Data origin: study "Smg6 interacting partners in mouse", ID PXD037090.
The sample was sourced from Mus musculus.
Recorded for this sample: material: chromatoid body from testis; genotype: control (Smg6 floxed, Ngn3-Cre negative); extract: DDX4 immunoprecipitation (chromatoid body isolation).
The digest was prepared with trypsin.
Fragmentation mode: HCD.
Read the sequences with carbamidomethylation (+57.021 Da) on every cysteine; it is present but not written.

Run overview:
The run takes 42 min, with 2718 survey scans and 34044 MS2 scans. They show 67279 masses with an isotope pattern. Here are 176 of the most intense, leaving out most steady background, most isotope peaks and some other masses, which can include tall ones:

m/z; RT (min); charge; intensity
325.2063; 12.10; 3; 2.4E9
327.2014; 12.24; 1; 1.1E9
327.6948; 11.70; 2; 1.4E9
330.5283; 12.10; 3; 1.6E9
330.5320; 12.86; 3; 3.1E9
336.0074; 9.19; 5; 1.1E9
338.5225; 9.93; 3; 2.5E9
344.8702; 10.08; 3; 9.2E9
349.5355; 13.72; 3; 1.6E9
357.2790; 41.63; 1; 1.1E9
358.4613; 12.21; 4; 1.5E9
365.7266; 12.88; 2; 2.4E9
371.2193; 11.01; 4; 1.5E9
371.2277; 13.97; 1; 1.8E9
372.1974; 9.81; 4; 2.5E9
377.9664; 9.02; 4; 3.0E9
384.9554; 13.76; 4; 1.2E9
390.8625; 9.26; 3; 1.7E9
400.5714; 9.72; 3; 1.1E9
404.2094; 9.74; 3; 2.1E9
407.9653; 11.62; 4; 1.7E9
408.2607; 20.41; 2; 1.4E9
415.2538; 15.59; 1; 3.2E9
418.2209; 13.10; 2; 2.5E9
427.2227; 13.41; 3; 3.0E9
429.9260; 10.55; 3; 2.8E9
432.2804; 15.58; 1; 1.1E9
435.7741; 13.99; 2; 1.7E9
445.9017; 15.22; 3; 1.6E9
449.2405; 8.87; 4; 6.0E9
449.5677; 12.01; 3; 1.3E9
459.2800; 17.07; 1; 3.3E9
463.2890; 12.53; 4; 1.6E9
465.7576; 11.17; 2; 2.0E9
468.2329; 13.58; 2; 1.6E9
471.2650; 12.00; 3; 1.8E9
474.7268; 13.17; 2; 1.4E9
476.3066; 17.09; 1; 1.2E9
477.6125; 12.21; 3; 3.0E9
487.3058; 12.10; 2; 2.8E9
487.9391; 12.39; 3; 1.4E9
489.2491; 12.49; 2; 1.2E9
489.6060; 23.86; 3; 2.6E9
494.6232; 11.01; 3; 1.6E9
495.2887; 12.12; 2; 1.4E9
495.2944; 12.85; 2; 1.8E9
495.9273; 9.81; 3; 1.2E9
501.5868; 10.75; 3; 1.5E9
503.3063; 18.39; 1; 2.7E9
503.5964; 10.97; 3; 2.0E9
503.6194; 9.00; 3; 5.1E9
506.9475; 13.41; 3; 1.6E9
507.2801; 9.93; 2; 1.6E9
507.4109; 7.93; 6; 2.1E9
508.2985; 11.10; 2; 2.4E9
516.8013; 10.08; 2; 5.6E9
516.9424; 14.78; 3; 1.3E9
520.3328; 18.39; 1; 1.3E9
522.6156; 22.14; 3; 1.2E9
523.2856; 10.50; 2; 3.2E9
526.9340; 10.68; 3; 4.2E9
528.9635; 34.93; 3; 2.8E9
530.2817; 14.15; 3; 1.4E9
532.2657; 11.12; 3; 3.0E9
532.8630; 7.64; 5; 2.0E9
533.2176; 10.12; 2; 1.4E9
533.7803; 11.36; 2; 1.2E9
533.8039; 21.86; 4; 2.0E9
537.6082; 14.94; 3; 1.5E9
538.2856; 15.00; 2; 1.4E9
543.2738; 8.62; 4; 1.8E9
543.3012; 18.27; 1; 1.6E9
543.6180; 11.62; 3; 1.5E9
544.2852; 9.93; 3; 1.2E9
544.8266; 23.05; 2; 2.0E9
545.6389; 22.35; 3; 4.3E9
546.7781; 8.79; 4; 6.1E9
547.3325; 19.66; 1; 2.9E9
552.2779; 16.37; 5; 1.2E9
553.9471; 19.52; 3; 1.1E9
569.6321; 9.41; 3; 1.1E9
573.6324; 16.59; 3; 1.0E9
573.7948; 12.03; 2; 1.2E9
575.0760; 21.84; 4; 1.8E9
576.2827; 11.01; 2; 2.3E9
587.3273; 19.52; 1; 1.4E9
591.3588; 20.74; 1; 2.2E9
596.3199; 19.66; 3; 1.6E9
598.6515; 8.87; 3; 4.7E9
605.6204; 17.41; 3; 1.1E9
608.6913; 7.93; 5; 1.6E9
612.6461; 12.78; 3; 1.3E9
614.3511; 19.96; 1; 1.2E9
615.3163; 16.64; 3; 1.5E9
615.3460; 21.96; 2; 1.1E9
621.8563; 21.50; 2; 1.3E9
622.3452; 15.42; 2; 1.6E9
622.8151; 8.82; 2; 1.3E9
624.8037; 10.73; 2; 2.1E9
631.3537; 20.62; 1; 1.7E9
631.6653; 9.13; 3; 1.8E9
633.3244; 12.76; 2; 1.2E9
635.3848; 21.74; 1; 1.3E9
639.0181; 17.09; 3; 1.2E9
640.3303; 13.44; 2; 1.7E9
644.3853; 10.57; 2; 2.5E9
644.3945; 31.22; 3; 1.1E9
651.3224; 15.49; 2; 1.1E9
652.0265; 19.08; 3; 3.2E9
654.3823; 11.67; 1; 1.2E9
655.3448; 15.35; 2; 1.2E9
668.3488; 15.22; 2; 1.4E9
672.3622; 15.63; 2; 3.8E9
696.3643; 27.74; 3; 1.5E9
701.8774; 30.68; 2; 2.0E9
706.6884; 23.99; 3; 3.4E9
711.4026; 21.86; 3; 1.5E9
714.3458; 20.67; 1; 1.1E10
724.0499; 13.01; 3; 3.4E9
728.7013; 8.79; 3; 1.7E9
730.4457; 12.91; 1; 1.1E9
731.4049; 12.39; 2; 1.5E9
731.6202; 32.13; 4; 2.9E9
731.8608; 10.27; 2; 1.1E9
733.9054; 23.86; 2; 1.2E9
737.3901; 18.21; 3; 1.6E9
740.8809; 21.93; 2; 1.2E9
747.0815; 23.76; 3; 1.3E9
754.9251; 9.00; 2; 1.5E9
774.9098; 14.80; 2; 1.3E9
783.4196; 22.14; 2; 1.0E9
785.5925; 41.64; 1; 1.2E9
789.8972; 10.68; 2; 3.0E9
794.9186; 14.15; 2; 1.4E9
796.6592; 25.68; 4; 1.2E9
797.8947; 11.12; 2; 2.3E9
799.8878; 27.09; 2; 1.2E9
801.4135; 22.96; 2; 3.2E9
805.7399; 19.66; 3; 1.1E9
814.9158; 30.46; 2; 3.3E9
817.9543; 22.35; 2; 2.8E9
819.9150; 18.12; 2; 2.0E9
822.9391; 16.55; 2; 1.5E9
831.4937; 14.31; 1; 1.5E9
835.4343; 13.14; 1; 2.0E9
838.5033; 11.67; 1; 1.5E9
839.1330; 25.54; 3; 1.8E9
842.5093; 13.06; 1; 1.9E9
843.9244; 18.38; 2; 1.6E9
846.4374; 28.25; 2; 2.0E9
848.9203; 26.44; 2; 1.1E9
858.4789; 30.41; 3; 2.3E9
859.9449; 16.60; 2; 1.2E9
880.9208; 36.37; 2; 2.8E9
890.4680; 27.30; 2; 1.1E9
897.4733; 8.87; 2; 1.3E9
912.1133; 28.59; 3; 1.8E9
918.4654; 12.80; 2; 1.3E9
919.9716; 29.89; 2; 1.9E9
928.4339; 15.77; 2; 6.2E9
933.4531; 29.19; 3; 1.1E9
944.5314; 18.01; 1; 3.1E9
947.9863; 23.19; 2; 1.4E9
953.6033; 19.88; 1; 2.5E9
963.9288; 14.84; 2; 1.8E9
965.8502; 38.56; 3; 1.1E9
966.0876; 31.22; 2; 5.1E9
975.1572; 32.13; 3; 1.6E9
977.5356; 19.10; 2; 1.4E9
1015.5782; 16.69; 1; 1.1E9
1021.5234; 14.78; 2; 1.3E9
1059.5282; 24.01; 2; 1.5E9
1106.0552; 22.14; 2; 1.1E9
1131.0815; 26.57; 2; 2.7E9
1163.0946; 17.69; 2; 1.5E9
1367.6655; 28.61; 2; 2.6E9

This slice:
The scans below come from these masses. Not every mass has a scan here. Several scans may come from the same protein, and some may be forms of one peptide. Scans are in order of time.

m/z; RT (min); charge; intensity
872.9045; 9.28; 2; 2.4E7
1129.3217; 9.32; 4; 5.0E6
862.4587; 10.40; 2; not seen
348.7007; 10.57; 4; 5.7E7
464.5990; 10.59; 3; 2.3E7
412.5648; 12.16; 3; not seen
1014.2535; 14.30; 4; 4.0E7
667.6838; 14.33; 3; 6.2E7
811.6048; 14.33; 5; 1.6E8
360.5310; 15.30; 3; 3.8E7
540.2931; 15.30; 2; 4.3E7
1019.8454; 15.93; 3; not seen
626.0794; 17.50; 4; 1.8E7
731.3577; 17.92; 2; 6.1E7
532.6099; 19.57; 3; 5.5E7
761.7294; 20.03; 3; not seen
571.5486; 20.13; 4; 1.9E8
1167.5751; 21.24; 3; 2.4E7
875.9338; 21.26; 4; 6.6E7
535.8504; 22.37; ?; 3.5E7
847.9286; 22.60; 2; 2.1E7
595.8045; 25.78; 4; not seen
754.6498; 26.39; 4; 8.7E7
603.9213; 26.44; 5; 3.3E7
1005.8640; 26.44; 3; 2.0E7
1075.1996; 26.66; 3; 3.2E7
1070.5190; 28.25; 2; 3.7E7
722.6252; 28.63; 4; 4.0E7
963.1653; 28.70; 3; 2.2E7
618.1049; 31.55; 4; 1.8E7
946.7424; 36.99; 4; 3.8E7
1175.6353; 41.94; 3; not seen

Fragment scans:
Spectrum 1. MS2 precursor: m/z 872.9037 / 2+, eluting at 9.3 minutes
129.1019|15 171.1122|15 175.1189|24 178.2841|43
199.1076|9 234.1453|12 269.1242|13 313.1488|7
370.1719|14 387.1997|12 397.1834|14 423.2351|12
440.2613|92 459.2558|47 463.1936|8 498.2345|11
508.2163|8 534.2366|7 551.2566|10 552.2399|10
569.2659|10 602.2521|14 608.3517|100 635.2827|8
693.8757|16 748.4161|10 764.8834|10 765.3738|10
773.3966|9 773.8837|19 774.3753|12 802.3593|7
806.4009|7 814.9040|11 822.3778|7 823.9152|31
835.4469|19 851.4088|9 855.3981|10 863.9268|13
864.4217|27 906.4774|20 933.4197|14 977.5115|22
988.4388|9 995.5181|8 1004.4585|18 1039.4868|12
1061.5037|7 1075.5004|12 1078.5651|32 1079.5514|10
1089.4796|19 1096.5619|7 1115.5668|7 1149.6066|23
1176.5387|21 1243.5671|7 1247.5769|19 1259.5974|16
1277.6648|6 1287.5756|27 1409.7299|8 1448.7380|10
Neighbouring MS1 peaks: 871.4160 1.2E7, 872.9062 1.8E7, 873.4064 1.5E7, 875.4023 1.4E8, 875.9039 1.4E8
Fragment assignments: 175.1189 (y1 +R) | 440.2613 (y4 +PPA) | 608.3517 (y6 +PA) | 933.4197 (y9 +SGT(+79.97)) | 1004.4585 (y10 +A) | 1075.5004 (y11 +A) | 1176.5387 (y12 +T) | 1247.5769 (y13 +A) | 822.3778 (y17++) | 199.1076 (b2 +TP) | 370.1719 (b4 +GN) | 498.2345 (b5 +Q) | 569.2659 (b6 +A) | 423.2351 (y4-NH3) | 748.4161 (y8-H3PO4) | 835.4469 (y9-H3PO4) | 906.4774 (y10-H3PO4) | 977.5115 (y11-H3PO4) | 1078.5651 (y12-H3PO4) | 1149.6066 (y13-H3PO4) | 1277.6648 (y14-H3PO4) | 773.3966 (y17-H3PO4++) | 551.2566 (b6-H2O) | 552.2399 (b6-NH3) | 1039.4868 (b12-H3PO4) | 171.1122 (a2) | 823.9152 (prec-H3PO4++) | 269.1242 (PGN internal) | 397.1834 (PGNQ internal)
Match: TPGNQATAASGT(+79.97)PAPPAR [very likely, 85%]; or TPGNQATAAS(+79.97)GTPAPPAR [long shot, 10%]
The fragments leave the site open.

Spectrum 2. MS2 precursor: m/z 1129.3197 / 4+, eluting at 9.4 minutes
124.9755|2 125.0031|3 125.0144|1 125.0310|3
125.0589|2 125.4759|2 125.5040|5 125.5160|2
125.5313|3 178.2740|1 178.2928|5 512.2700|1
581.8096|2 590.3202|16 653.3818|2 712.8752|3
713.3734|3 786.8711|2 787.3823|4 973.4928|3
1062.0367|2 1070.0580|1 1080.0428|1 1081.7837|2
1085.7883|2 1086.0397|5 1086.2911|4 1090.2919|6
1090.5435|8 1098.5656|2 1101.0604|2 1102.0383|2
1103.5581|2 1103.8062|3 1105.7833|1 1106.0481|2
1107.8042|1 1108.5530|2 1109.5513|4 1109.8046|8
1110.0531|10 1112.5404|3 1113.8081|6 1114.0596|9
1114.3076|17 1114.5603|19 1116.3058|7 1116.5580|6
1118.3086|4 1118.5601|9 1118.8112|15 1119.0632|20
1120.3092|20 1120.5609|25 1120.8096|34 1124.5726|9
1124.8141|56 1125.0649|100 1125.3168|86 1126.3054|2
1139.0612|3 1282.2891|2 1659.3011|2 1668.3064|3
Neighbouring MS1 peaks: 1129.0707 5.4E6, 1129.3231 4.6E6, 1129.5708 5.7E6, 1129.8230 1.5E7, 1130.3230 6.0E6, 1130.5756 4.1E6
Fragment assignments: 653.3818 (y5) | 590.3202 (y10++) | 1139.0612 (y21++) | 1119.0632 (b19++) | 581.8096 (y10-NH3++) | 1102.0383 (y20-NH3++) | 1110.0531 (b19-H2O++) | 1659.3011 (b30-NH3++) | 1124.5726 (prec-H2O++++) | 1124.8141 (prec-NH3++++) | 1125.0649 (prec-NH3++++ M+1) | 1125.3168 (prec-NH3++++ M+2)
Match: YRRPFRPRPPQQPTTEGGDGETKPSQGPTDGSRPEPQRPR at M+1 [toss-up, 55%]

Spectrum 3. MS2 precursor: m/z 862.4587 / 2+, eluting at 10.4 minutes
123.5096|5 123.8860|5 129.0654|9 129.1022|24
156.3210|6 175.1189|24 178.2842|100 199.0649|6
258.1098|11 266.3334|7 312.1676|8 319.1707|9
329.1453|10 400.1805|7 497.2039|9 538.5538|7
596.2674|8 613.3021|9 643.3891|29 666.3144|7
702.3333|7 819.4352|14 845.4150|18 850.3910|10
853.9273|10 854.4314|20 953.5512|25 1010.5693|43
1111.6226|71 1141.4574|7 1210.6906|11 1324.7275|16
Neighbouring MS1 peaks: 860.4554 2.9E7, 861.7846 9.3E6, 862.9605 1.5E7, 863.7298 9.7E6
Fragment assignments: 175.1189 (y1 +R) | 319.1707 (y3 +GS) | 643.3891 (y6 +PVK) | 953.5512 (y10) | 1010.5693 (y11 +G) | 1111.6226 (y12 +T) | 1210.6906 (y13 +V) | 1324.7275 (y14 +N) | 129.0654 (b2 +GA) | 258.1098 (b3 +E) | 329.1453 (b4 +A) | 400.1805 (b5 +A) | 613.3021 (b7 +NV) | 497.2039 (b6-NH3) | 596.2674 (b7-NH3) | 850.3910 (b10-H2O)
Match: GAEAANVTGPGGVPVKGSR [near certain, 99%]

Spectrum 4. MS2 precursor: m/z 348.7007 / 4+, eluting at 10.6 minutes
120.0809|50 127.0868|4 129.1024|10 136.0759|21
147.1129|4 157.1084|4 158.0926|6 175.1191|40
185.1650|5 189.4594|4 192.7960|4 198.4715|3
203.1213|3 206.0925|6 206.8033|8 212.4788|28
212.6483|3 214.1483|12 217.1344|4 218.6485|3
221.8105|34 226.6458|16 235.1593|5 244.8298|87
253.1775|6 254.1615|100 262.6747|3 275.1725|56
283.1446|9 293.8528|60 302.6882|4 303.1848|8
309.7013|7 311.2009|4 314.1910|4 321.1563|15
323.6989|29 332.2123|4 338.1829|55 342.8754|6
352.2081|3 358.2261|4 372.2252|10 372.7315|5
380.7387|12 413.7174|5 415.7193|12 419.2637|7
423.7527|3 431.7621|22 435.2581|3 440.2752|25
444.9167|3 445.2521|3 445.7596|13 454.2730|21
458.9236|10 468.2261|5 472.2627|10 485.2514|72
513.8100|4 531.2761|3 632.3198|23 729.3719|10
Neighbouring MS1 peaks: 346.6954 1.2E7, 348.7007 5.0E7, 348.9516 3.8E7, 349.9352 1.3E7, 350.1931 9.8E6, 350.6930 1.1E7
Fragment assignments: 175.1191 (y1 +R) | 338.1829 (y2 +Y) | 485.2514 (y3 +F) | 632.3198 (y4 +F) | 729.3719 (y5 +P) | 413.7174 (y6++ +P) | 157.1084 (b2++ +RR) | 235.1593 (b3++ +R) | 189.4594 (b4+++ +P) | 332.2123 (b5++ +P) | 221.8105 (b5+++) | 380.7387 (b6++ +P) | 254.1615 (b6+++) | 454.2730 (b7++ +F) | 303.1848 (b7+++) | 352.2081 (b8+++ +F) | 158.0926 (y1-NH3) | 321.1563 (y2-NH3) | 468.2261 (y3-NH3) | 226.6458 (b3-NH3++) | 275.1725 (b4-NH3++) | 323.6989 (b5-NH3++) | 372.2252 (b6-NH3++) | 445.7596 (b7-NH3++) | 120.0809 (imm F) | 136.0759 (imm Y)
Match: RRRPPPFFYR [near certain, 99%]

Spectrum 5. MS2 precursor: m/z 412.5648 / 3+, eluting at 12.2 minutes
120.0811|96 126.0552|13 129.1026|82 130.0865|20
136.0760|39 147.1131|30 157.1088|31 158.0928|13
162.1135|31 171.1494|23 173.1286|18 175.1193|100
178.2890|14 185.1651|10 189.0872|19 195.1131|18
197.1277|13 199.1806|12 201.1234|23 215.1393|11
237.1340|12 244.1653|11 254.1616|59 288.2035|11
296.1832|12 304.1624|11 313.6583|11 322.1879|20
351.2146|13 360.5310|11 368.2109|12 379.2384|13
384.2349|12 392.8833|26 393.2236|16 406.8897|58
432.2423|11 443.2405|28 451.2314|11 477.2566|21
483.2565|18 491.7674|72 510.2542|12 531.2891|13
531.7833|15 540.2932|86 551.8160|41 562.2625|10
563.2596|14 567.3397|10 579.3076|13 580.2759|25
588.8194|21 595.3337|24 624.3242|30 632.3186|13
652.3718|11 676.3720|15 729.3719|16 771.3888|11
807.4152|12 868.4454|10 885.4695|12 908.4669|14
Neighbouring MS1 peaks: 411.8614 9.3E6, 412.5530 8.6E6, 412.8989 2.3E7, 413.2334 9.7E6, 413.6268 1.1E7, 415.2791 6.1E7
Fragment assignments: 175.1193 (y1 +R) | 885.4695 (y6) | 443.2405 (y6++) | 491.7674 (y7++ +P) | 540.2932 (y8++ +P) | 360.5310 (y8+++) | 254.1616 (b2 +RP) | 351.2146 (b3 +P) | 595.3337 (b5 +PF) | 531.2891 (b8++ +FYR) | 157.1088 (y1-H2O) | 158.0928 (y1-NH3) | 477.2566 (y3-NH3) | 624.3242 (y4-NH3) | 771.3888 (y5-NH3) | 868.4454 (y6-NH3) | 483.2565 (y7-NH3++) | 531.7833 (y8-NH3++) | 237.1340 (b2-NH3) | 567.3397 (a5) | 406.8897 (prec-NH3+++) | 195.1131 (PP internal) | 120.0811 (imm F) | 136.0760 (imm Y)
Match: RPPPFFYRR [near certain, 99%]

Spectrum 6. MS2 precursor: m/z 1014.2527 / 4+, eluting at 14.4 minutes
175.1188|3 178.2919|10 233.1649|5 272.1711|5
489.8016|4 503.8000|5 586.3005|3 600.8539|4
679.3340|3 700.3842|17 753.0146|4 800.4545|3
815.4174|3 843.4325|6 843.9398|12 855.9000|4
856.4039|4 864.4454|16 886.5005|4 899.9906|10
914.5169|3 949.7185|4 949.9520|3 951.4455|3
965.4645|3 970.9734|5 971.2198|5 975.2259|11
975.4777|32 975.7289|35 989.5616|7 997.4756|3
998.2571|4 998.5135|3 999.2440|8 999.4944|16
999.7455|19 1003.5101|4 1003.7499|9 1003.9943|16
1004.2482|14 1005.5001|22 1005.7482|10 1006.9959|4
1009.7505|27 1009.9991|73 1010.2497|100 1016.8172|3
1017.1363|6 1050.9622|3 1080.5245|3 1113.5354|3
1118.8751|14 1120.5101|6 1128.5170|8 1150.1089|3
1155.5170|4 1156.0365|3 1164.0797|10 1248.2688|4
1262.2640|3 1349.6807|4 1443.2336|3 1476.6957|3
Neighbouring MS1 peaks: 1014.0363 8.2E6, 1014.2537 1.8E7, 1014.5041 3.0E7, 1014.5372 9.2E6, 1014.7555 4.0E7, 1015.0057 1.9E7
Fragment assignments: 175.1188 (y1 +R) | 272.1711 (y2 +P) | 700.3842 (y6) | 815.4174 (y7 +D) | 586.3005 (y10++ +RAE) | 679.3340 (y12++ +GE) | 1128.5170 (y22++) | 1016.8172 (y30+++) | 503.8000 (b9++) | 600.8539 (b11++ +PP) | 899.9906 (b17++) | 1080.5245 (b32+++) | 1118.8751 (b33+++ +D) | 997.4756 (y9-H2O) | 855.9000 (y16-NH3++) | 1155.5170 (y23-NH3++) | 989.5616 (b9-NH3) | 233.1649 (a2) | 1009.7505 (prec-H2O++++) | 1009.9991 (prec-NH3++++) | 856.4039 (y16-NH3++ M+1) | 1010.2497 (prec-NH3++++ M+1)
Match: FIPRPRPAAPPPMVAEAPSGGTEPGSEGERAEDSGQRPR [very likely, 90%]

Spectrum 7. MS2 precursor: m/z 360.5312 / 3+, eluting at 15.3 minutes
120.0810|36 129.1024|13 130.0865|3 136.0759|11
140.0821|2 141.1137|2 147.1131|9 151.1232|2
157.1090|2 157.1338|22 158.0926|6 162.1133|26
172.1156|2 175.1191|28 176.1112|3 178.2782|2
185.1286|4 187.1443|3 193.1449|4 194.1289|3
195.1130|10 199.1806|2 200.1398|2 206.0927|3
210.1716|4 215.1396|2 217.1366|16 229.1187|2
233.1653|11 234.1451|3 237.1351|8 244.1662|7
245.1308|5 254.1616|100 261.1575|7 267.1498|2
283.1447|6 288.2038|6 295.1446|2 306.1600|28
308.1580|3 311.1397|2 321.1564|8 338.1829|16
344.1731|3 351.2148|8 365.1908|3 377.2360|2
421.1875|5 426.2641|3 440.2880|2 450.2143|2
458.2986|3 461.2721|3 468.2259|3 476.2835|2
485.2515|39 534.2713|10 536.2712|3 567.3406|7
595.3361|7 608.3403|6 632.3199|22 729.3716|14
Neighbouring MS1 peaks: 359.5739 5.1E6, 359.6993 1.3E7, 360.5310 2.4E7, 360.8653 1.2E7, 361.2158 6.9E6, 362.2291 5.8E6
Relative to scan 5, this peptide measures about 156.10 Da lighter. The peaks in common include scan 5's b2, b3, b5 and y1. Moved by the same mass, divided by the ion's charge: scan 5's y6 to 729.3716 (y5 here), y6++ to 365.1908 (y5++ here).
Fragment assignments: 175.1191 (y1 +R) | 338.1829 (y2 +Y) | 485.2515 (y3 +F) | 632.3199 (y4 +F) | 729.3716 (y5 +P) | 365.1908 (y5++) | 254.1616 (b2 +RP) | 351.2148 (b3 +P) | 176.1112 (b3++) | 595.3361 (b5 +PF) | 157.1090 (y1-H2O) | 158.0926 (y1-NH3) | 321.1564 (y2-NH3) | 468.2259 (y3-NH3) | 237.1351 (b2-NH3) | 567.3406 (a5) | 195.1130 (PP internal) | 245.1308 (PF internal) | 267.1498 (FF-CO internal) | 283.1447 (FY-CO internal) | 295.1446 (FF internal) | 311.1397 (FY internal) | 120.0810 (imm F) | 136.0759 (imm Y)
Match: RPPPFFYR [near certain, 99%]

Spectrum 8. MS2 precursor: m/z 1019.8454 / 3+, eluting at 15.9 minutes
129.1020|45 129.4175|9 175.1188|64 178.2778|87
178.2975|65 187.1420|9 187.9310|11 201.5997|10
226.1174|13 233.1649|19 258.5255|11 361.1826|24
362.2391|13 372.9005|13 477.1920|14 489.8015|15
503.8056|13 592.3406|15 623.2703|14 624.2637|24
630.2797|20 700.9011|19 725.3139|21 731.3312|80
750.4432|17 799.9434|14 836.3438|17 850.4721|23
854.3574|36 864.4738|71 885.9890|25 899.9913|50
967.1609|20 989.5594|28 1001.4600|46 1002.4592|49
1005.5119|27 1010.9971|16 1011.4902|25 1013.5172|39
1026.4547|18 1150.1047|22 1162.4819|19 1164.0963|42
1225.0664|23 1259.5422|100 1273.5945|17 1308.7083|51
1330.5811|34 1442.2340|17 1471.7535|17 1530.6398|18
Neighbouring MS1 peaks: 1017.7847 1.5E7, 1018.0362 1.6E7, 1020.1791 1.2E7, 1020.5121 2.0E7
Relative to scan 6, the neutral mass is about 996.47 Da lighter. Recurring here: that scan's b9++, b17++ and y1. Shifted by that mass, divided by the ion's charge: scan 6's y22++ to 630.2797 (y13++ here).
Fragment assignments: 175.1188 (y1 +R) | 361.1826 (y3 +GE) | 731.3312 (y7) | 1162.4819 (y12) | 1259.5422 (y13 +P) | 630.2797 (y13++) | 1330.5811 (y14 +A) | 1530.6398 (y16 +AE) | 1026.4547 (y21++) | 503.8056 (b9++) | 799.9434 (b15++) | 864.4738 (b16++ +E) | 899.9913 (b17++ +A) | 1164.0963 (b23++) | 1442.2340 (b29++) | 750.4432 (b6-NH3) | 989.5594 (b9-NH3) | 592.3406 (b11-NH3++) | 233.1649 (a2)
Match: FIPRPRPAAPPPMVAEAPSGGTEPGSEGER [very likely, 90%]

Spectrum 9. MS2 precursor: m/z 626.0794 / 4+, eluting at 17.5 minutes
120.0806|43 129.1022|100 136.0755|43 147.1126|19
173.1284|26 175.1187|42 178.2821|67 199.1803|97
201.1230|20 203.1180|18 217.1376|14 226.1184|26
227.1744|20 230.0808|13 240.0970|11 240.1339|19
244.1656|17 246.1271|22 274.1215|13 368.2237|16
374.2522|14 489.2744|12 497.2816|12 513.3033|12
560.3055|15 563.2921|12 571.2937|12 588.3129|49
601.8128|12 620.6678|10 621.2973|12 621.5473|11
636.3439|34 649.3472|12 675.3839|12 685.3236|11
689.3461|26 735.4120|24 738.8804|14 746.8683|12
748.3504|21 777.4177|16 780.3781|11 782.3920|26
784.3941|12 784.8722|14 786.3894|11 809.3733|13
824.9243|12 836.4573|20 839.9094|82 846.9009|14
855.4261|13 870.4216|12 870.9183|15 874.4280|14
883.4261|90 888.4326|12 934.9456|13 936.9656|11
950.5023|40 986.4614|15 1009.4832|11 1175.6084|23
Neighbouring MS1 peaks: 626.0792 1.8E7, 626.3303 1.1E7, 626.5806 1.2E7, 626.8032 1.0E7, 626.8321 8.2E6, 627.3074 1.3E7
Fragment assignments: 175.1187 (y1 +R) | 374.2522 (y3 +AK) | 489.2744 (y4 +D) | 636.3439 (y5 +F) | 735.4120 (y6 +V) | 836.4573 (y7 +T) | 950.5023 (y8 +N) | 1175.6084 (y10 +PQ) | 588.3129 (y10++) | 227.1744 (b2 +LI) | 199.1803 (a2) | 120.0806 (imm F)
Match: LIGDAAKNQVAMNPQNTVFDAKR [very likely, 90%]

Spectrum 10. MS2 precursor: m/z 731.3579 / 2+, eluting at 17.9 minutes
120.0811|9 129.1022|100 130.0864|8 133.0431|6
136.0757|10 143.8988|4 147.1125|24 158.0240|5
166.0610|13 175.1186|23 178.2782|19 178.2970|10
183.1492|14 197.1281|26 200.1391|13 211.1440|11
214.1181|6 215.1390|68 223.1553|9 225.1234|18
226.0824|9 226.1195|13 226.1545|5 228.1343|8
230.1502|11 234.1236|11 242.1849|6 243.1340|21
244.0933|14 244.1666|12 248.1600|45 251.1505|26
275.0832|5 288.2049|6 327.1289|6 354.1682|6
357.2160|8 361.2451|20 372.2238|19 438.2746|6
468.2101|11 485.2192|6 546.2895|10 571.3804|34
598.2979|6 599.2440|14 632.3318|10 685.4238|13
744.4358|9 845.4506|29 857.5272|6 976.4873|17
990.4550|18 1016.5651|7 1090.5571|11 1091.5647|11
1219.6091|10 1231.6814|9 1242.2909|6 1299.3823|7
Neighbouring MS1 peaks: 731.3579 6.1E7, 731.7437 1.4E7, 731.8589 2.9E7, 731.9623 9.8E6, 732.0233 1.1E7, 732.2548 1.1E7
Fragment assignments: 147.1125 (y1 +K) | 248.1600 (y2 +T) | 361.2451 (y3 +I) | 571.3804 (y5 +PI) | 685.4238 (y6 +N) | 845.4506 (y7 +C) | 976.4873 (y8 +M) | 243.1340 (b2 +EL) | 129.1022 (y1-H2O) | 130.0864 (y1-NH3) | 230.1502 (y2-H2O) | 225.1234 (b2-H2O) | 354.1682 (b3-H2O) | 468.2101 (b4-H2O) | 599.2440 (b5-H2O) | 215.1390 (a2) | 485.2192 (CNPI internal) | 133.0431 (imm C(cam))
Match: ELENMCNPIITK [near certain, 99%]

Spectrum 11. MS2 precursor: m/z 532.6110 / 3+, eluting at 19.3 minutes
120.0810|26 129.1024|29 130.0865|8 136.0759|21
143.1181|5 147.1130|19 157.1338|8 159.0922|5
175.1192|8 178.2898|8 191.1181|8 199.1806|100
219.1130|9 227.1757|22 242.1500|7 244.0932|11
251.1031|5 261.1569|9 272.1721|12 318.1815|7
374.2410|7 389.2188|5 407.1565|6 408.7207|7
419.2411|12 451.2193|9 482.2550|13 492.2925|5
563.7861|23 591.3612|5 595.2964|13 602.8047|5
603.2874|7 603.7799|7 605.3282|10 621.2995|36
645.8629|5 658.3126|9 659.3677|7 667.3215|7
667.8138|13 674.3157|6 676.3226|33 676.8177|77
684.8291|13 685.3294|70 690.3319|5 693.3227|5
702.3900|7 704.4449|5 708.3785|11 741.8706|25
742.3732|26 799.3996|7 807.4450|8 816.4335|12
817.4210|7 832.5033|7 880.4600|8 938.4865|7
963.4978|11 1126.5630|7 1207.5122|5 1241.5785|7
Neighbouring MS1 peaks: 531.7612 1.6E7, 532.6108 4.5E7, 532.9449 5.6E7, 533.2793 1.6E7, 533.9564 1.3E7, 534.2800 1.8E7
Fragment assignments: 147.1130 (y1 +K) | 261.1569 (y2 +N) | 374.2410 (y3 +L) | 702.3900 (y6 +GRD) | 816.4335 (y7 +N) | 408.7207 (y7++) | 963.4978 (y8 +F) | 482.2550 (y8++) | 1126.5630 (y9 +Y) | 563.7861 (y9++) | 621.2995 (y10++ +D) | 685.3294 (y11++ +Q) | 741.8706 (y12++ +L) | 227.1757 (b2 +LL) | 129.1024 (y1-H2O) | 130.0865 (y1-NH3) | 799.3996 (y7-NH3) | 676.3226 (y11-H2O++) | 676.8177 (y11-NH3++) | 603.2874 (b10-NH3++) | 199.1806 (a2) | 242.1500 (LQ internal) | 244.0932 (QD internal) | 407.1565 (QDY internal) | 120.0810 (imm F) | 136.0759 (imm Y) | 742.3732 (y12++ M+1)
Match: LLQDYFNGRDLNK [near certain, 99%]

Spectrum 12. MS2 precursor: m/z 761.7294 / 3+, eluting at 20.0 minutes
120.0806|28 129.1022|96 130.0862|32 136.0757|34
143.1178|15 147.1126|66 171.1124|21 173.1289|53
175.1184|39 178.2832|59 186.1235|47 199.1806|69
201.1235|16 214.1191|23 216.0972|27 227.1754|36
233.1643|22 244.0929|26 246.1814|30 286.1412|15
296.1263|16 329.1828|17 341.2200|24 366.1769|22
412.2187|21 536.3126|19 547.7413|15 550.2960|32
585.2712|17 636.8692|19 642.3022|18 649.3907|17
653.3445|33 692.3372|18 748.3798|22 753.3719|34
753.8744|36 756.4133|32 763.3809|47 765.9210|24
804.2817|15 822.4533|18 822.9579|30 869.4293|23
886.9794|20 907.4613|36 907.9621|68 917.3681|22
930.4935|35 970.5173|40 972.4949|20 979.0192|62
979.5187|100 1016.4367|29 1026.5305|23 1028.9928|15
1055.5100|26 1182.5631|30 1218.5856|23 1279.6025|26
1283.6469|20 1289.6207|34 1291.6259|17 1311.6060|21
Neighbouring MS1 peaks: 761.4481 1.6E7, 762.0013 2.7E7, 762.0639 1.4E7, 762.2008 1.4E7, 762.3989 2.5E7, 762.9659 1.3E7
Fragment assignments: 175.1184 (y1 +R) | 585.2712 (y5) | 642.3022 (y6 +G) | 1055.5100 (y10) | 1218.5856 (y11 +Y) | 1289.6207 (y12 +A) | 907.4613 (y18++) | 1028.9928 (y20++ +NE) | 227.1754 (b2 +II) | 341.2200 (b3 +N) | 753.3719 (y7-NH3) | 199.1806 (a2) | 214.1191 (AAA internal) | 286.1412 (GLD internal) | 412.2187 (PTAAA internal) | 136.0757 (imm Y) | 907.9621 (y18++ M+1)
Match: IINEPTAAAIAYGLDKGSHGER [very likely, 90%]

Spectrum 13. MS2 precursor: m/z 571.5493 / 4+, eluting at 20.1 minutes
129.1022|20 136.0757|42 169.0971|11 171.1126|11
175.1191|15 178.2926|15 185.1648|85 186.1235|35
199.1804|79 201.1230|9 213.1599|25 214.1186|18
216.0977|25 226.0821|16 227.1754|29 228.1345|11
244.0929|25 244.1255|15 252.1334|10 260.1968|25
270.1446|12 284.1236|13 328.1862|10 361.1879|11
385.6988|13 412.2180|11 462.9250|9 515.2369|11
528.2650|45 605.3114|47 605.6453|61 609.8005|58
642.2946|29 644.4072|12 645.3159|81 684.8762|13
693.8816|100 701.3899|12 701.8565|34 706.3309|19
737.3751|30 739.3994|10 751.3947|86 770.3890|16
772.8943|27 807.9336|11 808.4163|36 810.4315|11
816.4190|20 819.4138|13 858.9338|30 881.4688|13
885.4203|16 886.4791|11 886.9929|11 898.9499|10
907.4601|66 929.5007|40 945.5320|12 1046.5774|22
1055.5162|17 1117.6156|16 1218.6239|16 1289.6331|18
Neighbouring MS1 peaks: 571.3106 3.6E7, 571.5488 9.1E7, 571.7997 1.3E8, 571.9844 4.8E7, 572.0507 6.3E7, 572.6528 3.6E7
The same neutral mass as scan 12, in a different charge state and at about the same time. Recurring here: scan 12's b2, y1, y6, y10, y12 and y18++.
Fragment assignments: 175.1191 (y1 +R) | 642.2946 (y6) | 770.3890 (y7 +K) | 385.6988 (y7++) | 885.4203 (y8 +D) | 1055.5162 (y10 +GL) | 528.2650 (y10++) | 609.8005 (y11++ +Y) | 1289.6331 (y12 +A) | 645.3159 (y12++) | 701.8565 (y13++ +I) | 737.3751 (y14++ +A) | 772.8943 (y15++ +A) | 808.4163 (y16++ +A) | 858.9338 (y17++ +T) | 907.4601 (y18++ +P) | 605.3114 (y18+++) | 227.1754 (b2 +II) | 739.3994 (b7) | 810.4315 (b8 +A) | 881.4688 (b9 +A) | 898.9499 (y18-NH3++) | 199.1804 (a2) | 171.1126 (GL internal) | 186.1235 (KG internal) | 214.1186 (AAA internal) | 216.0977 (NE-CO internal) | 226.0821 (NE-H2O internal) | 228.1345 (IN internal) | 244.0929 (NE internal) | 252.1334 (PTA-H2O internal) | 270.1446 (PTA internal) | 412.2180 (PTAAA internal) | 136.0757 (imm Y) | 605.6453 (y18+++ M+1)
Match: IINEPTAAAIAYGLDKGSHGER [near certain, 99%]

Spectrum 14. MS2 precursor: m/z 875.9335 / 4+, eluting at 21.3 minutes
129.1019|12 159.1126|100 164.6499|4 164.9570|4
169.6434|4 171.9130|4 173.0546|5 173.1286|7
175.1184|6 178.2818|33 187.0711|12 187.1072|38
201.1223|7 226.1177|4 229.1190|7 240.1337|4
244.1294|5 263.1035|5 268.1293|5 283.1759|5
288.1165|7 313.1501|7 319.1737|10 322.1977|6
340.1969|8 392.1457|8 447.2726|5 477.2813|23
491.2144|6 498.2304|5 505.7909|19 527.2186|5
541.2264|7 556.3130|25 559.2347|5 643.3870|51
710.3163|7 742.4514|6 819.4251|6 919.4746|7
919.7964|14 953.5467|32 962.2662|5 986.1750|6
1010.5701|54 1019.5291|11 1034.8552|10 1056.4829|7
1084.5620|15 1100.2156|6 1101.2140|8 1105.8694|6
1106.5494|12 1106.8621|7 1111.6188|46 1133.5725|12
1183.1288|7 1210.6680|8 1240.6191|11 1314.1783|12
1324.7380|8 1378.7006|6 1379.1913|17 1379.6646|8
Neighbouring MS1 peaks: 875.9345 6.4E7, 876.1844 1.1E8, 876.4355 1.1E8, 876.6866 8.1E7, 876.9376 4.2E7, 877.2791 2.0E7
Against scan 3, this peptide measures about 1776.80 Da heavier. Recurring here: that scan's y1, y3, y6, y10, y11, y12, y13 and y14.
Fragment assignments: 175.1184 (y1 +R) | 319.1737 (y3 +GS) | 447.2726 (y4 +K) | 643.3870 (y6 +PV) | 322.1977 (y6++) | 742.4514 (y7 +V) | 953.5467 (y10 +PGG) | 477.2813 (y10++) | 1010.5701 (y11 +G) | 505.7909 (y11++) | 1111.6188 (y12 +T) | 556.3130 (y12++) | 1210.6680 (y13 +V) | 1324.7380 (y14 +N) | 1019.5291 (y22++) | 1133.5725 (y24++ +VE) | 1183.1288 (y25++ +V) | 1240.6191 (y26++ +D) | 1314.1783 (y27++ +F) | 1378.7006 (y28++ +E) | 919.4746 (y28+++) | 986.1750 (y30+++ +TV) | 187.1072 (b2 +SV) | 244.1294 (b3 +G) | 226.1177 (b3-H2O) | 527.2186 (b6-H2O) | 159.1126 (a2) | 173.0546 (GD internal) | 173.1286 (TV-CO internal) | 187.0711 (GE internal) | 201.1223 (TV internal) | 229.1190 (VE internal) | 263.1035 (FD internal) | 288.1165 (GET internal) | 313.1501 (TGPG internal) | 392.1457 (EFD internal) | 491.2144 (VEFD internal) | 1379.1913 (y28++ M+1)
Match: SVGDGETVEFDVVEGEKGAEAANVTGPGGVPVKGSR [near certain, 99%]

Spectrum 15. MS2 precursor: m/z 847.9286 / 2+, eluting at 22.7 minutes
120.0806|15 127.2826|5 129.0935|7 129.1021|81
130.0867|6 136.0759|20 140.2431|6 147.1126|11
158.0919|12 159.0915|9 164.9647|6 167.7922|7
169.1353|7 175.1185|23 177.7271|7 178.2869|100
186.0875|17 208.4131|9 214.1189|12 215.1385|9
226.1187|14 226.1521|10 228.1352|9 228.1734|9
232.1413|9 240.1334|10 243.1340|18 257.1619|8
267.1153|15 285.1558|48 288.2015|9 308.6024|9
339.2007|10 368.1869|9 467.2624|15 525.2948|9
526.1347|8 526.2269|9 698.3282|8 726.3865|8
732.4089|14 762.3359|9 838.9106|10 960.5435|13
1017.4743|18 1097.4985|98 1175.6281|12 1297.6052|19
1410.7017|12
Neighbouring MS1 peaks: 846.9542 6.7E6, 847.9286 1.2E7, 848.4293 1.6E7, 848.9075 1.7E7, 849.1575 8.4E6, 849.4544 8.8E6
Fragment assignments: 175.1185 (y1 +R) | 1097.4985 (y9) | 1297.6052 (y11 +TV) | 1410.7017 (y12 +I) | 186.0875 (b2 +NA) | 285.1558 (b3 +V) | 158.0919 (a2) | 257.1619 (a3) | 120.0806 (imm F) | 136.0759 (imm Y)
Match: NAVITVPAYFNDSQR [very likely, 90%]

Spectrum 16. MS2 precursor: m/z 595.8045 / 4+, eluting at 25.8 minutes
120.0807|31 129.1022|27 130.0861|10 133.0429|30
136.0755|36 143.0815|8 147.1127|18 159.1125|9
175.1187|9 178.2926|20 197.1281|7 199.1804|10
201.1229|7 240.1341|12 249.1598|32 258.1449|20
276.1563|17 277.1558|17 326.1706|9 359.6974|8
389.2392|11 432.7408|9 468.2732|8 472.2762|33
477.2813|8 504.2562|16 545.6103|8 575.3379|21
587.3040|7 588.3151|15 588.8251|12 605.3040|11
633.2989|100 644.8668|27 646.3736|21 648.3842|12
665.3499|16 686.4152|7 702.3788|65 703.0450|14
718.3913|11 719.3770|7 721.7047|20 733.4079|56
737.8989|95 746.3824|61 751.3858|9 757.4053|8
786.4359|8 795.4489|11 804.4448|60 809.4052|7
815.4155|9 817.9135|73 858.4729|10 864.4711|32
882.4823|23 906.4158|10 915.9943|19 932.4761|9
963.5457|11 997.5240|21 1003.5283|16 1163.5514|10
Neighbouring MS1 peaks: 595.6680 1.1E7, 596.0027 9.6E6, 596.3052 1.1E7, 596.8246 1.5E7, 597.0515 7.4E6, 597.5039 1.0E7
Fragment assignments: 147.1127 (y1 +K) | 276.1563 (y2 +E) | 472.2762 (y4 +PV) | 644.8668 (y11++) | 702.3788 (y12++ +D) | 737.8989 (y13++ +A) | 817.9135 (y14++ +C) | 545.6103 (y14+++) | 504.2562 (b4) | 633.2989 (b5 +E) | 746.3824 (b6 +L) | 906.4158 (b7 +C) | 129.1022 (y1-H2O) | 130.0861 (y1-NH3) | 258.1449 (y2-H2O) | 809.4052 (y14-NH3++) | 605.3040 (a5) | 718.3913 (a6) | 197.1281 (PV internal) | 326.1706 (EPV internal) | 120.0807 (imm F) | 133.0429 (imm C(cam))
Match: ARFEELCADLFRGTLEPVEK [near certain, 99%]

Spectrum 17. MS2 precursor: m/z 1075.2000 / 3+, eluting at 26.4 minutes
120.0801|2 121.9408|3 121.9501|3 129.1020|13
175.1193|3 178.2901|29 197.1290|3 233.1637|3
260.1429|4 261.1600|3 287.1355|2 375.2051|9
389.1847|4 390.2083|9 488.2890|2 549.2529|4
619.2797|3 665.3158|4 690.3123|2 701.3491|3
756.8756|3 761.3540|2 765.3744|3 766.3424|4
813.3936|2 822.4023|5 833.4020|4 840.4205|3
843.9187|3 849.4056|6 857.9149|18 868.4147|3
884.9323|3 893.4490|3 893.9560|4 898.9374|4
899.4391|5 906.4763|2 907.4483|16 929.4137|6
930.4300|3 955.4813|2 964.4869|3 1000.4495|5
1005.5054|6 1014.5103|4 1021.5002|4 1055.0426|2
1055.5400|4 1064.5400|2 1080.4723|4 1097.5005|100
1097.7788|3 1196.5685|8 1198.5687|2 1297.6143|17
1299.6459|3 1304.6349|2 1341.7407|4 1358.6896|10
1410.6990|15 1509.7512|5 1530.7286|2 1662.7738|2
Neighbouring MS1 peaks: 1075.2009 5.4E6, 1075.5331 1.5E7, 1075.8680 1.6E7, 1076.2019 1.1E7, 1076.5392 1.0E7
Compared with scan 15, the neutral mass is about 1528.74 Da heavier. Shared peaks include that scan's y1, y9, y11 and y12.
Fragment assignments: 175.1193 (y1 +R) | 390.2083 (y3 +SQ) | 619.2797 (y5 +ND) | 766.3424 (y6 +F) | 929.4137 (y7 +Y) | 1000.4495 (y8 +A) | 1097.5005 (y9 +P) | 549.2529 (y9++) | 1196.5685 (y10 +V) | 1297.6143 (y11 +T) | 1410.6990 (y12 +I) | 260.1429 (b2 +MK) | 389.1847 (b3 +E) | 690.3123 (b6 +TAE) | 761.3540 (b7 +A) | 1021.5002 (b9 +FL) | 665.3158 (b12++ +GHN) | 765.3744 (b14++ +VT) | 822.4023 (b15++ +N) | 857.9149 (b16++ +A) | 907.4483 (b17++ +V) | 1014.5103 (b19++ +IT) | 1080.4723 (y9-NH3) | 1064.5400 (y19-H2O++) | 1358.6896 (y25-H2O++) | 813.3936 (b15-H2O++) | 849.4056 (b16-NH3++) | 898.9374 (b17-NH3++) | 955.4813 (b18-NH3++) | 1005.5054 (b19-H2O++) | 1055.0426 (b20-H2O++) | 1055.5400 (b20-NH3++) | 197.1290 (VP internal) | 233.1637 (FL-CO internal) | 261.1600 (FL internal) | 287.1355 (TNA internal) | 120.0801 (imm F) | 899.4391 (b17-NH3++ M+1)
Match: MKETAEAFLGHNVTNAVITVPAYFNDSQR [near certain, 99%]

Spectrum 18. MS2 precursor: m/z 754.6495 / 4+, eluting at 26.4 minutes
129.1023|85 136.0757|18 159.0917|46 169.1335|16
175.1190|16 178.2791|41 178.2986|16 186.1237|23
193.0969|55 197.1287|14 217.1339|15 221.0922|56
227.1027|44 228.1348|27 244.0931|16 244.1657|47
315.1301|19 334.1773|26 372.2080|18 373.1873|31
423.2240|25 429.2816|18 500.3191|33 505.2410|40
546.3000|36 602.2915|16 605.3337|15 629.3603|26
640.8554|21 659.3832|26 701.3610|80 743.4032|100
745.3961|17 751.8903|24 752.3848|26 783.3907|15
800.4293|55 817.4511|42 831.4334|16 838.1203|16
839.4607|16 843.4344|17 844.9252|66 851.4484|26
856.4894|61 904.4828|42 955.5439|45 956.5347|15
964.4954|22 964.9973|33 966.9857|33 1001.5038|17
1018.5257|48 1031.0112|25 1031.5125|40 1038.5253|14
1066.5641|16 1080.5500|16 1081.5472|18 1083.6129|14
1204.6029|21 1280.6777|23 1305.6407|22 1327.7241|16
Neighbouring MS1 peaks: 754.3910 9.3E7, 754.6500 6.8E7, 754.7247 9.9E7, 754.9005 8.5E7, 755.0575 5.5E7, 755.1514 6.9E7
Fragment assignments: 244.1657 (y2 +PK) | 429.2816 (y4 +GK) | 500.3191 (y5 +A) | 629.3603 (y6 +E) | 743.4032 (y7 +N) | 372.2080 (y7++) | 856.4894 (y8 +I) | 1083.6129 (y10 +QV) | 1327.7241 (y12 +PF) | 505.2410 (b4) | 602.2915 (b5 +P) | 701.3610 (b6 +V) | 800.4293 (b7 +V) | 751.8903 (b13++) | 844.9252 (b14++ +W) | 966.9857 (b16++ +PF) | 1031.0112 (b17++ +Q) | 1080.5500 (b18++ +V) | 129.1023 (y1-H2O) | 839.4607 (y8-NH3) | 373.1873 (b3-NH3) | 169.1335 (PV-CO internal) | 186.1237 (GK internal) | 197.1287 (PV internal) | 228.1348 (VQ internal) | 244.0931 (NE internal) | 315.1301 (NEA internal) | 159.0917 (imm W) | 1031.5125 (b17++ M+1)
Match: KFNDPVVQSDMKLWPFQVINEAGKPK [near certain, 99%]
Another precursor seems to contribute: GYLPEPVTVTWNSGTLTNGVR, charge 3, m/z 754.39; its peaks: 175.1190 (y1) | 221.0922 (b2) | 334.1773 (b3) | 546.3000 (y5) | 659.3832 (y6) | 817.4511 (y8) | 904.4828 (y9) | 1018.5257 (y10) | 1204.6029 (y11)

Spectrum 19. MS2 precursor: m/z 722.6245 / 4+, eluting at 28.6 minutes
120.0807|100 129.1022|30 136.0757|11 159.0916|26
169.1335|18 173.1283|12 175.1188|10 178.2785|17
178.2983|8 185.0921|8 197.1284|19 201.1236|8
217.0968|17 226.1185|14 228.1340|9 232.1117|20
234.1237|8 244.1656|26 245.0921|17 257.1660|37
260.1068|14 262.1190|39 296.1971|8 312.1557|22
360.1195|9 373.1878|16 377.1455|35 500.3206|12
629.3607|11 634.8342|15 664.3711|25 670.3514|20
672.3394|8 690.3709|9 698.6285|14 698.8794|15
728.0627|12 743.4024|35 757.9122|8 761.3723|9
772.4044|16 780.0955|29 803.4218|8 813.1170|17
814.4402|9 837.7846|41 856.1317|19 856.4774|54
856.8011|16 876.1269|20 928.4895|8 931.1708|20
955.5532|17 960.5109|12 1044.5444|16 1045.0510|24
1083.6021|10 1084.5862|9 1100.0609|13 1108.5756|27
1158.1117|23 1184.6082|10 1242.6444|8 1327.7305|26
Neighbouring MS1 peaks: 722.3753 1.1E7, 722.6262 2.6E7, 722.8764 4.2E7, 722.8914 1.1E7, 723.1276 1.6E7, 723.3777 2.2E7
Against scan 18, this peptide measures about 128.10 Da lighter. Shared peaks include that scan's y2, y5, y6, y7, y8, y10 and y12. Moved by the same mass: scan 18's b4 to 377.1455 (b3 here), b7 to 672.3394 (b6 here).
Fragment assignments: 244.1656 (y2 +PK) | 500.3206 (y5 +AGK) | 629.3607 (y6 +E) | 743.4024 (y7 +N) | 856.4774 (y8 +I) | 955.5532 (y9 +V) | 1083.6021 (y10 +Q) | 1327.7305 (y12 +PF) | 664.3711 (y12++) | 1044.5444 (y18++) | 1108.5756 (y19++ +Q) | 1158.1117 (y20++ +V) | 772.4044 (y20+++) | 837.7846 (y22+++ +PV) | 876.1269 (y23+++ +D) | 262.1190 (b2 +FN) | 377.1455 (b3 +D) | 672.3394 (b6 +PVV) | 129.1022 (y1-H2O) | 1100.0609 (y19-NH3++) | 245.0921 (b2-NH3) | 360.1195 (b3-NH3) | 234.1237 (a2) | 169.1335 (PV-CO internal) | 197.1284 (PV internal) | 228.1340 (VQ internal) | 296.1971 (PVV internal) | 312.1557 (DPV internal) | 373.1878 (PFQ internal) | 120.0807 (imm F) | 159.0916 (imm W) | 1045.0510 (y18++ M+1)
Match: FNDPVVQSDMKLWPFQVINEAGKPK [near certain, 99%]

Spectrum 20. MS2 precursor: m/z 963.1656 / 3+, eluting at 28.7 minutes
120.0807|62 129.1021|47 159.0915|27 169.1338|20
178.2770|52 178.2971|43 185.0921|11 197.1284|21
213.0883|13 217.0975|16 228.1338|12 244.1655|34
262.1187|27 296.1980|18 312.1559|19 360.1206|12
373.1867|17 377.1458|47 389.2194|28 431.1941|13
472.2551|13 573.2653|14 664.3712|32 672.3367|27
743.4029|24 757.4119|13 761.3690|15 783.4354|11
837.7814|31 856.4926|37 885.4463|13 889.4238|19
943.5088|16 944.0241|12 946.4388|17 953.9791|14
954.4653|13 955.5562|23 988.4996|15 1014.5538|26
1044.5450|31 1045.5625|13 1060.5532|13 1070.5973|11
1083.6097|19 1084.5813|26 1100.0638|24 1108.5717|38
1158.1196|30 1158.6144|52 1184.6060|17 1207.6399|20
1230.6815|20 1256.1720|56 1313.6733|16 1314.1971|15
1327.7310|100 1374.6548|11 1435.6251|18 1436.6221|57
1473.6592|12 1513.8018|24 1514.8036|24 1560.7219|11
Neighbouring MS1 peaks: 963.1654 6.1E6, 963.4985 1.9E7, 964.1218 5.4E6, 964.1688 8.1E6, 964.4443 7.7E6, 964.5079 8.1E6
The same neutral mass as scan 19, in a different charge state and at about the same time. The peaks in common include scan 19's y9, y10, y12, y12++, y18++, y19++, y20++ and y22+++.
Fragment assignments: 244.1655 (y2 +PK) | 743.4029 (y7) | 856.4926 (y8 +I) | 955.5562 (y9 +V) | 1083.6097 (y10 +Q) | 1230.6815 (y11 +F) | 1327.7310 (y12 +P) | 664.3712 (y12++) | 1513.8018 (y13 +W) | 757.4119 (y13++) | 943.5088 (y16++ +MKL) | 1044.5450 (y18++ +SD) | 1108.5717 (y19++ +Q) | 1158.1196 (y20++ +V) | 1207.6399 (y21++ +V) | 1256.1720 (y22++ +P) | 837.7814 (y22+++) | 1313.6733 (y23++ +D) | 262.1187 (b2 +FN) | 377.1458 (b3 +D) | 573.2653 (b5 +PV) | 672.3367 (b6 +V) | 1374.6548 (b12) | 1560.7219 (b13 +W) | 129.1021 (y1-H2O) | 1100.0638 (y19-NH3++) | 360.1206 (b3-NH3) | 169.1338 (PV-CO internal) | 185.0921 (DP-CO internal) | 197.1284 (PV internal) | 213.0883 (DP internal) | 228.1338 (VQ internal) | 296.1980 (PVV internal) | 312.1559 (DPV internal) | 373.1867 (PFQ internal) | 472.2551 (PFQV internal) | 120.0807 (imm F) | 159.0915 (imm W) | 1158.6144 (y20++ M+1) | 1514.8036 (y13 M+1)
Match: FNDPVVQSDMKLWPFQVINEAGKPK [near certain, 99%]

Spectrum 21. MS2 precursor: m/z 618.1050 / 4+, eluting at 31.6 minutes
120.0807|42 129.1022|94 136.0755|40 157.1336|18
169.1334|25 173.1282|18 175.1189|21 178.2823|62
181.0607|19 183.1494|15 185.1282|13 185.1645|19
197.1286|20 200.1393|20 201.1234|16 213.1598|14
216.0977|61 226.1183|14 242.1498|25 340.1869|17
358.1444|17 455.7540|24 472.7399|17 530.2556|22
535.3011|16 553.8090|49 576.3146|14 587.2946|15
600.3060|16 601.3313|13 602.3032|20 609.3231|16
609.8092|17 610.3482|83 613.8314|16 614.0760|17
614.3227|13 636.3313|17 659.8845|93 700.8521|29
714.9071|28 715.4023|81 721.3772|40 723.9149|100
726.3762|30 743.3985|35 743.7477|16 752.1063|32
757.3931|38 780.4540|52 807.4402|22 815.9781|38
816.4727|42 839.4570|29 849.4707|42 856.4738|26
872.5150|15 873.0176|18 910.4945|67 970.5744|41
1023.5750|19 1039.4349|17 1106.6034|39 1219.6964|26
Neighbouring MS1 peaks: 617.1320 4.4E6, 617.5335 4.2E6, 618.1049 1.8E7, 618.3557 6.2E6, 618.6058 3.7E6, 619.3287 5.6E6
Fragment assignments: 175.1189 (y1 +R) | 535.3011 (y4 +FNV) | 721.3772 (y5 +W) | 849.4707 (y6 +K) | 1106.6034 (y9 +GTV) | 553.8090 (y9++) | 1219.6964 (y10 +L) | 610.3482 (y10++) | 659.8845 (y11++ +V) | 723.9149 (y12++ +Q) | 780.4540 (y13++ +I) | 815.9781 (y14++ +A) | 872.5150 (y15++ +L) | 970.5744 (y17++ +PV) | 752.1063 (y20+++ +ADK) | 216.0977 (b2 +SQ) | 530.2556 (b5 +ADK) | 726.3762 (b7 +PV) | 839.4570 (b8 +L) | 910.4945 (b9 +A) | 455.7540 (b9++) | 1023.5750 (b10 +I) | 576.3146 (b11++ +Q) | 714.9071 (y12-H2O++) | 715.4023 (y12-NH3++) | 157.1336 (LA-CO internal) | 169.1334 (PV-CO internal) | 173.1282 (TV-CO internal) | 185.1282 (LA internal) | 185.1645 (VL-CO internal) | 197.1286 (PV internal) | 201.1234 (TV internal) | 213.1598 (VL internal) | 242.1498 (IQ internal) | 120.0807 (imm F) | 816.4727 (y14++ M+1) | 873.0176 (y15++ M+1)
Match: SQADKPVLAIQVLGTVKWFNVR [near certain, 99%]

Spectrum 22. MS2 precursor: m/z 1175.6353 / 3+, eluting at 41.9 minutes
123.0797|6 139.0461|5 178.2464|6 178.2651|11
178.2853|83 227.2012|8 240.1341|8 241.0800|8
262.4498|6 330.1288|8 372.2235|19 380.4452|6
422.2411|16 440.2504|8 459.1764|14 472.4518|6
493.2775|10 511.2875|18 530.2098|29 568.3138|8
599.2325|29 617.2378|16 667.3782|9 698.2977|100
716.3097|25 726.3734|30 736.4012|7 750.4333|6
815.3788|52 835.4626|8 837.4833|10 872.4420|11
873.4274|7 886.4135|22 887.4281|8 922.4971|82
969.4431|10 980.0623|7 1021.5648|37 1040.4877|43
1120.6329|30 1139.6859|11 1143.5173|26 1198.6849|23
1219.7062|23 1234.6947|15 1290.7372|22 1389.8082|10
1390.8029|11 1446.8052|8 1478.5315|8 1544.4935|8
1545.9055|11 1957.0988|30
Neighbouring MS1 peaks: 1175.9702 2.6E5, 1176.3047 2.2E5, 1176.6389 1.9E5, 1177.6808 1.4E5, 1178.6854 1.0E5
Fragment assignments: 372.2235 (y3 +PQK) | 726.3734 (y7) | 922.4971 (y9 +PV) | 1021.5648 (y10 +V) | 511.2875 (y10++) | 1120.6329 (y11 +V) | 1219.7062 (y12 +V) | 1290.7372 (y13 +A) | 1389.8082 (y14 +V) | 1545.9055 (y16 +GV) | 1957.0988 (y21) | 1198.6849 (y26++) | 330.1288 (b3 +(+42.01)-SEA) | 459.1764 (b4 +E) | 530.2098 (b5 +A) | 617.2378 (b6 +S) | 716.3097 (b7 +V) | 815.3788 (b8 +V) | 886.4135 (b9 +A) | 241.0800 (b2-H2O) | 599.2325 (b6-H2O) | 698.2977 (b7-H2O) | 969.4431 (b10-H2O) | 1040.4877 (b11-H2O) | 240.1341 (AAP internal) | 422.2411 (PVPAG internal) | 440.2504 (PAATV internal) | 1390.8029 (y14 M+1)
Match: (+42.01)-SEAEASVVATAAPAATVPATAAGVVAVVVPVPAGEPQK [very likely, 90%]

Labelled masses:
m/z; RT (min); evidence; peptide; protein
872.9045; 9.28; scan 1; TPGNQATAASGT(+79.97)PAPPAR (site uncertain); Ybx2
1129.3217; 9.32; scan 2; YRRPFRPRPPQQPTTEGGDGETKPSQGPTDGSRPEPQRPR at M+1 (uncertain); Ybx2, if the peptide is right
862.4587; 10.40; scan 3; GAEAANVTGPGGVPVKGSR; a variant or close relative of Ybx2
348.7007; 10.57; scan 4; RRRPPPFFYR; Ybx2
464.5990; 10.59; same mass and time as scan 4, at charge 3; RRRPPPFFYR; Ybx2
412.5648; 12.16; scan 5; RPPPFFYRR; Ybx2
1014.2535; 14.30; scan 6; FIPRPRPAAPPPMVAEAPSGGTEPGSEGERAEDSGQRPR; Ybx2
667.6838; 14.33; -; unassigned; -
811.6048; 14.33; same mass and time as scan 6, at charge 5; FIPRPRPAAPPPMVAEAPSGGTEPGSEGERAEDSGQRPR; Ybx2
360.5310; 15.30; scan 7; RPPPFFYR; Ybx2
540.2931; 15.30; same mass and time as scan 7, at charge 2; RPPPFFYR; Ybx2
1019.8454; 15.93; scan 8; FIPRPRPAAPPPMVAEAPSGGTEPGSEGER; Ybx2
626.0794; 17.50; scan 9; LIGDAAKNQVAMNPQNTVFDAKR; Hspa1l
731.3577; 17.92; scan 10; ELENMCNPIITK; Hspa1l
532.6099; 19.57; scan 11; LLQDYFNGRDLNK; Hspa1l
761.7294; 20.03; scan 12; IINEPTAAAIAYGLDKGSHGER; Hspa1l
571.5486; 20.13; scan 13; IINEPTAAAIAYGLDKGSHGER; Hspa1l
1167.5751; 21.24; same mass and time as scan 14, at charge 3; SVGDGETVEFDVVEGEKGAEAANVTGPGGVPVKGSR; a variant or close relative of Ybx2
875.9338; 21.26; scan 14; SVGDGETVEFDVVEGEKGAEAANVTGPGGVPVKGSR; a variant or close relative of Ybx2
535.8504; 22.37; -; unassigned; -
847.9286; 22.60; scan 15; NAVITVPAYFNDSQR; Hspa1l (or a close relative)
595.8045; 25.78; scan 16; ARFEELCADLFRGTLEPVEK; Hspa1l
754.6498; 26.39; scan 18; KFNDPVVQSDMKLWPFQVINEAGKPK; Hspa1l
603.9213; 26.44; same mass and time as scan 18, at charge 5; KFNDPVVQSDMKLWPFQVINEAGKPK; Hspa1l
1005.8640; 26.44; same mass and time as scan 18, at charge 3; KFNDPVVQSDMKLWPFQVINEAGKPK; Hspa1l
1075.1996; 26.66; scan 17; MKETAEAFLGHNVTNAVITVPAYFNDSQR; Hspa1l
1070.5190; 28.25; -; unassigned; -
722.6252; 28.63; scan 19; FNDPVVQSDMKLWPFQVINEAGKPK; Hspa1l
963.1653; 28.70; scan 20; FNDPVVQSDMKLWPFQVINEAGKPK; Hspa1l
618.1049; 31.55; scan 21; SQADKPVLAIQVLGTVKWFNVR; Ybx2
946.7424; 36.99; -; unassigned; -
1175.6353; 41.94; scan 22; (+42.01)-SEAEASVVATAAPAATVPATAAGVVAVVVPVPAGEPQK; Ybx2

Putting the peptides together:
- Scans 1, 3, 4, 5, 6, 7, 8, 14, 21 and 22: 10 peptides of Y-box-binding protein 2 (Ybx2, Q9Z2C8) or of its close relatives. Scan 2 may belong here too.
- Scans 9, 10, 11, 12, 13, 15, 16, 17, 18, 19 and 20: 9 peptides of Heat shock 70 kDa protein 1-like (Hspa1l, P16627). These scans cover residues 52-74, 79-104, 129-157, 174-195, 302-321, 351-363 and 600-611 of its 641 residues. 1 of the peptides could also come from a close relative.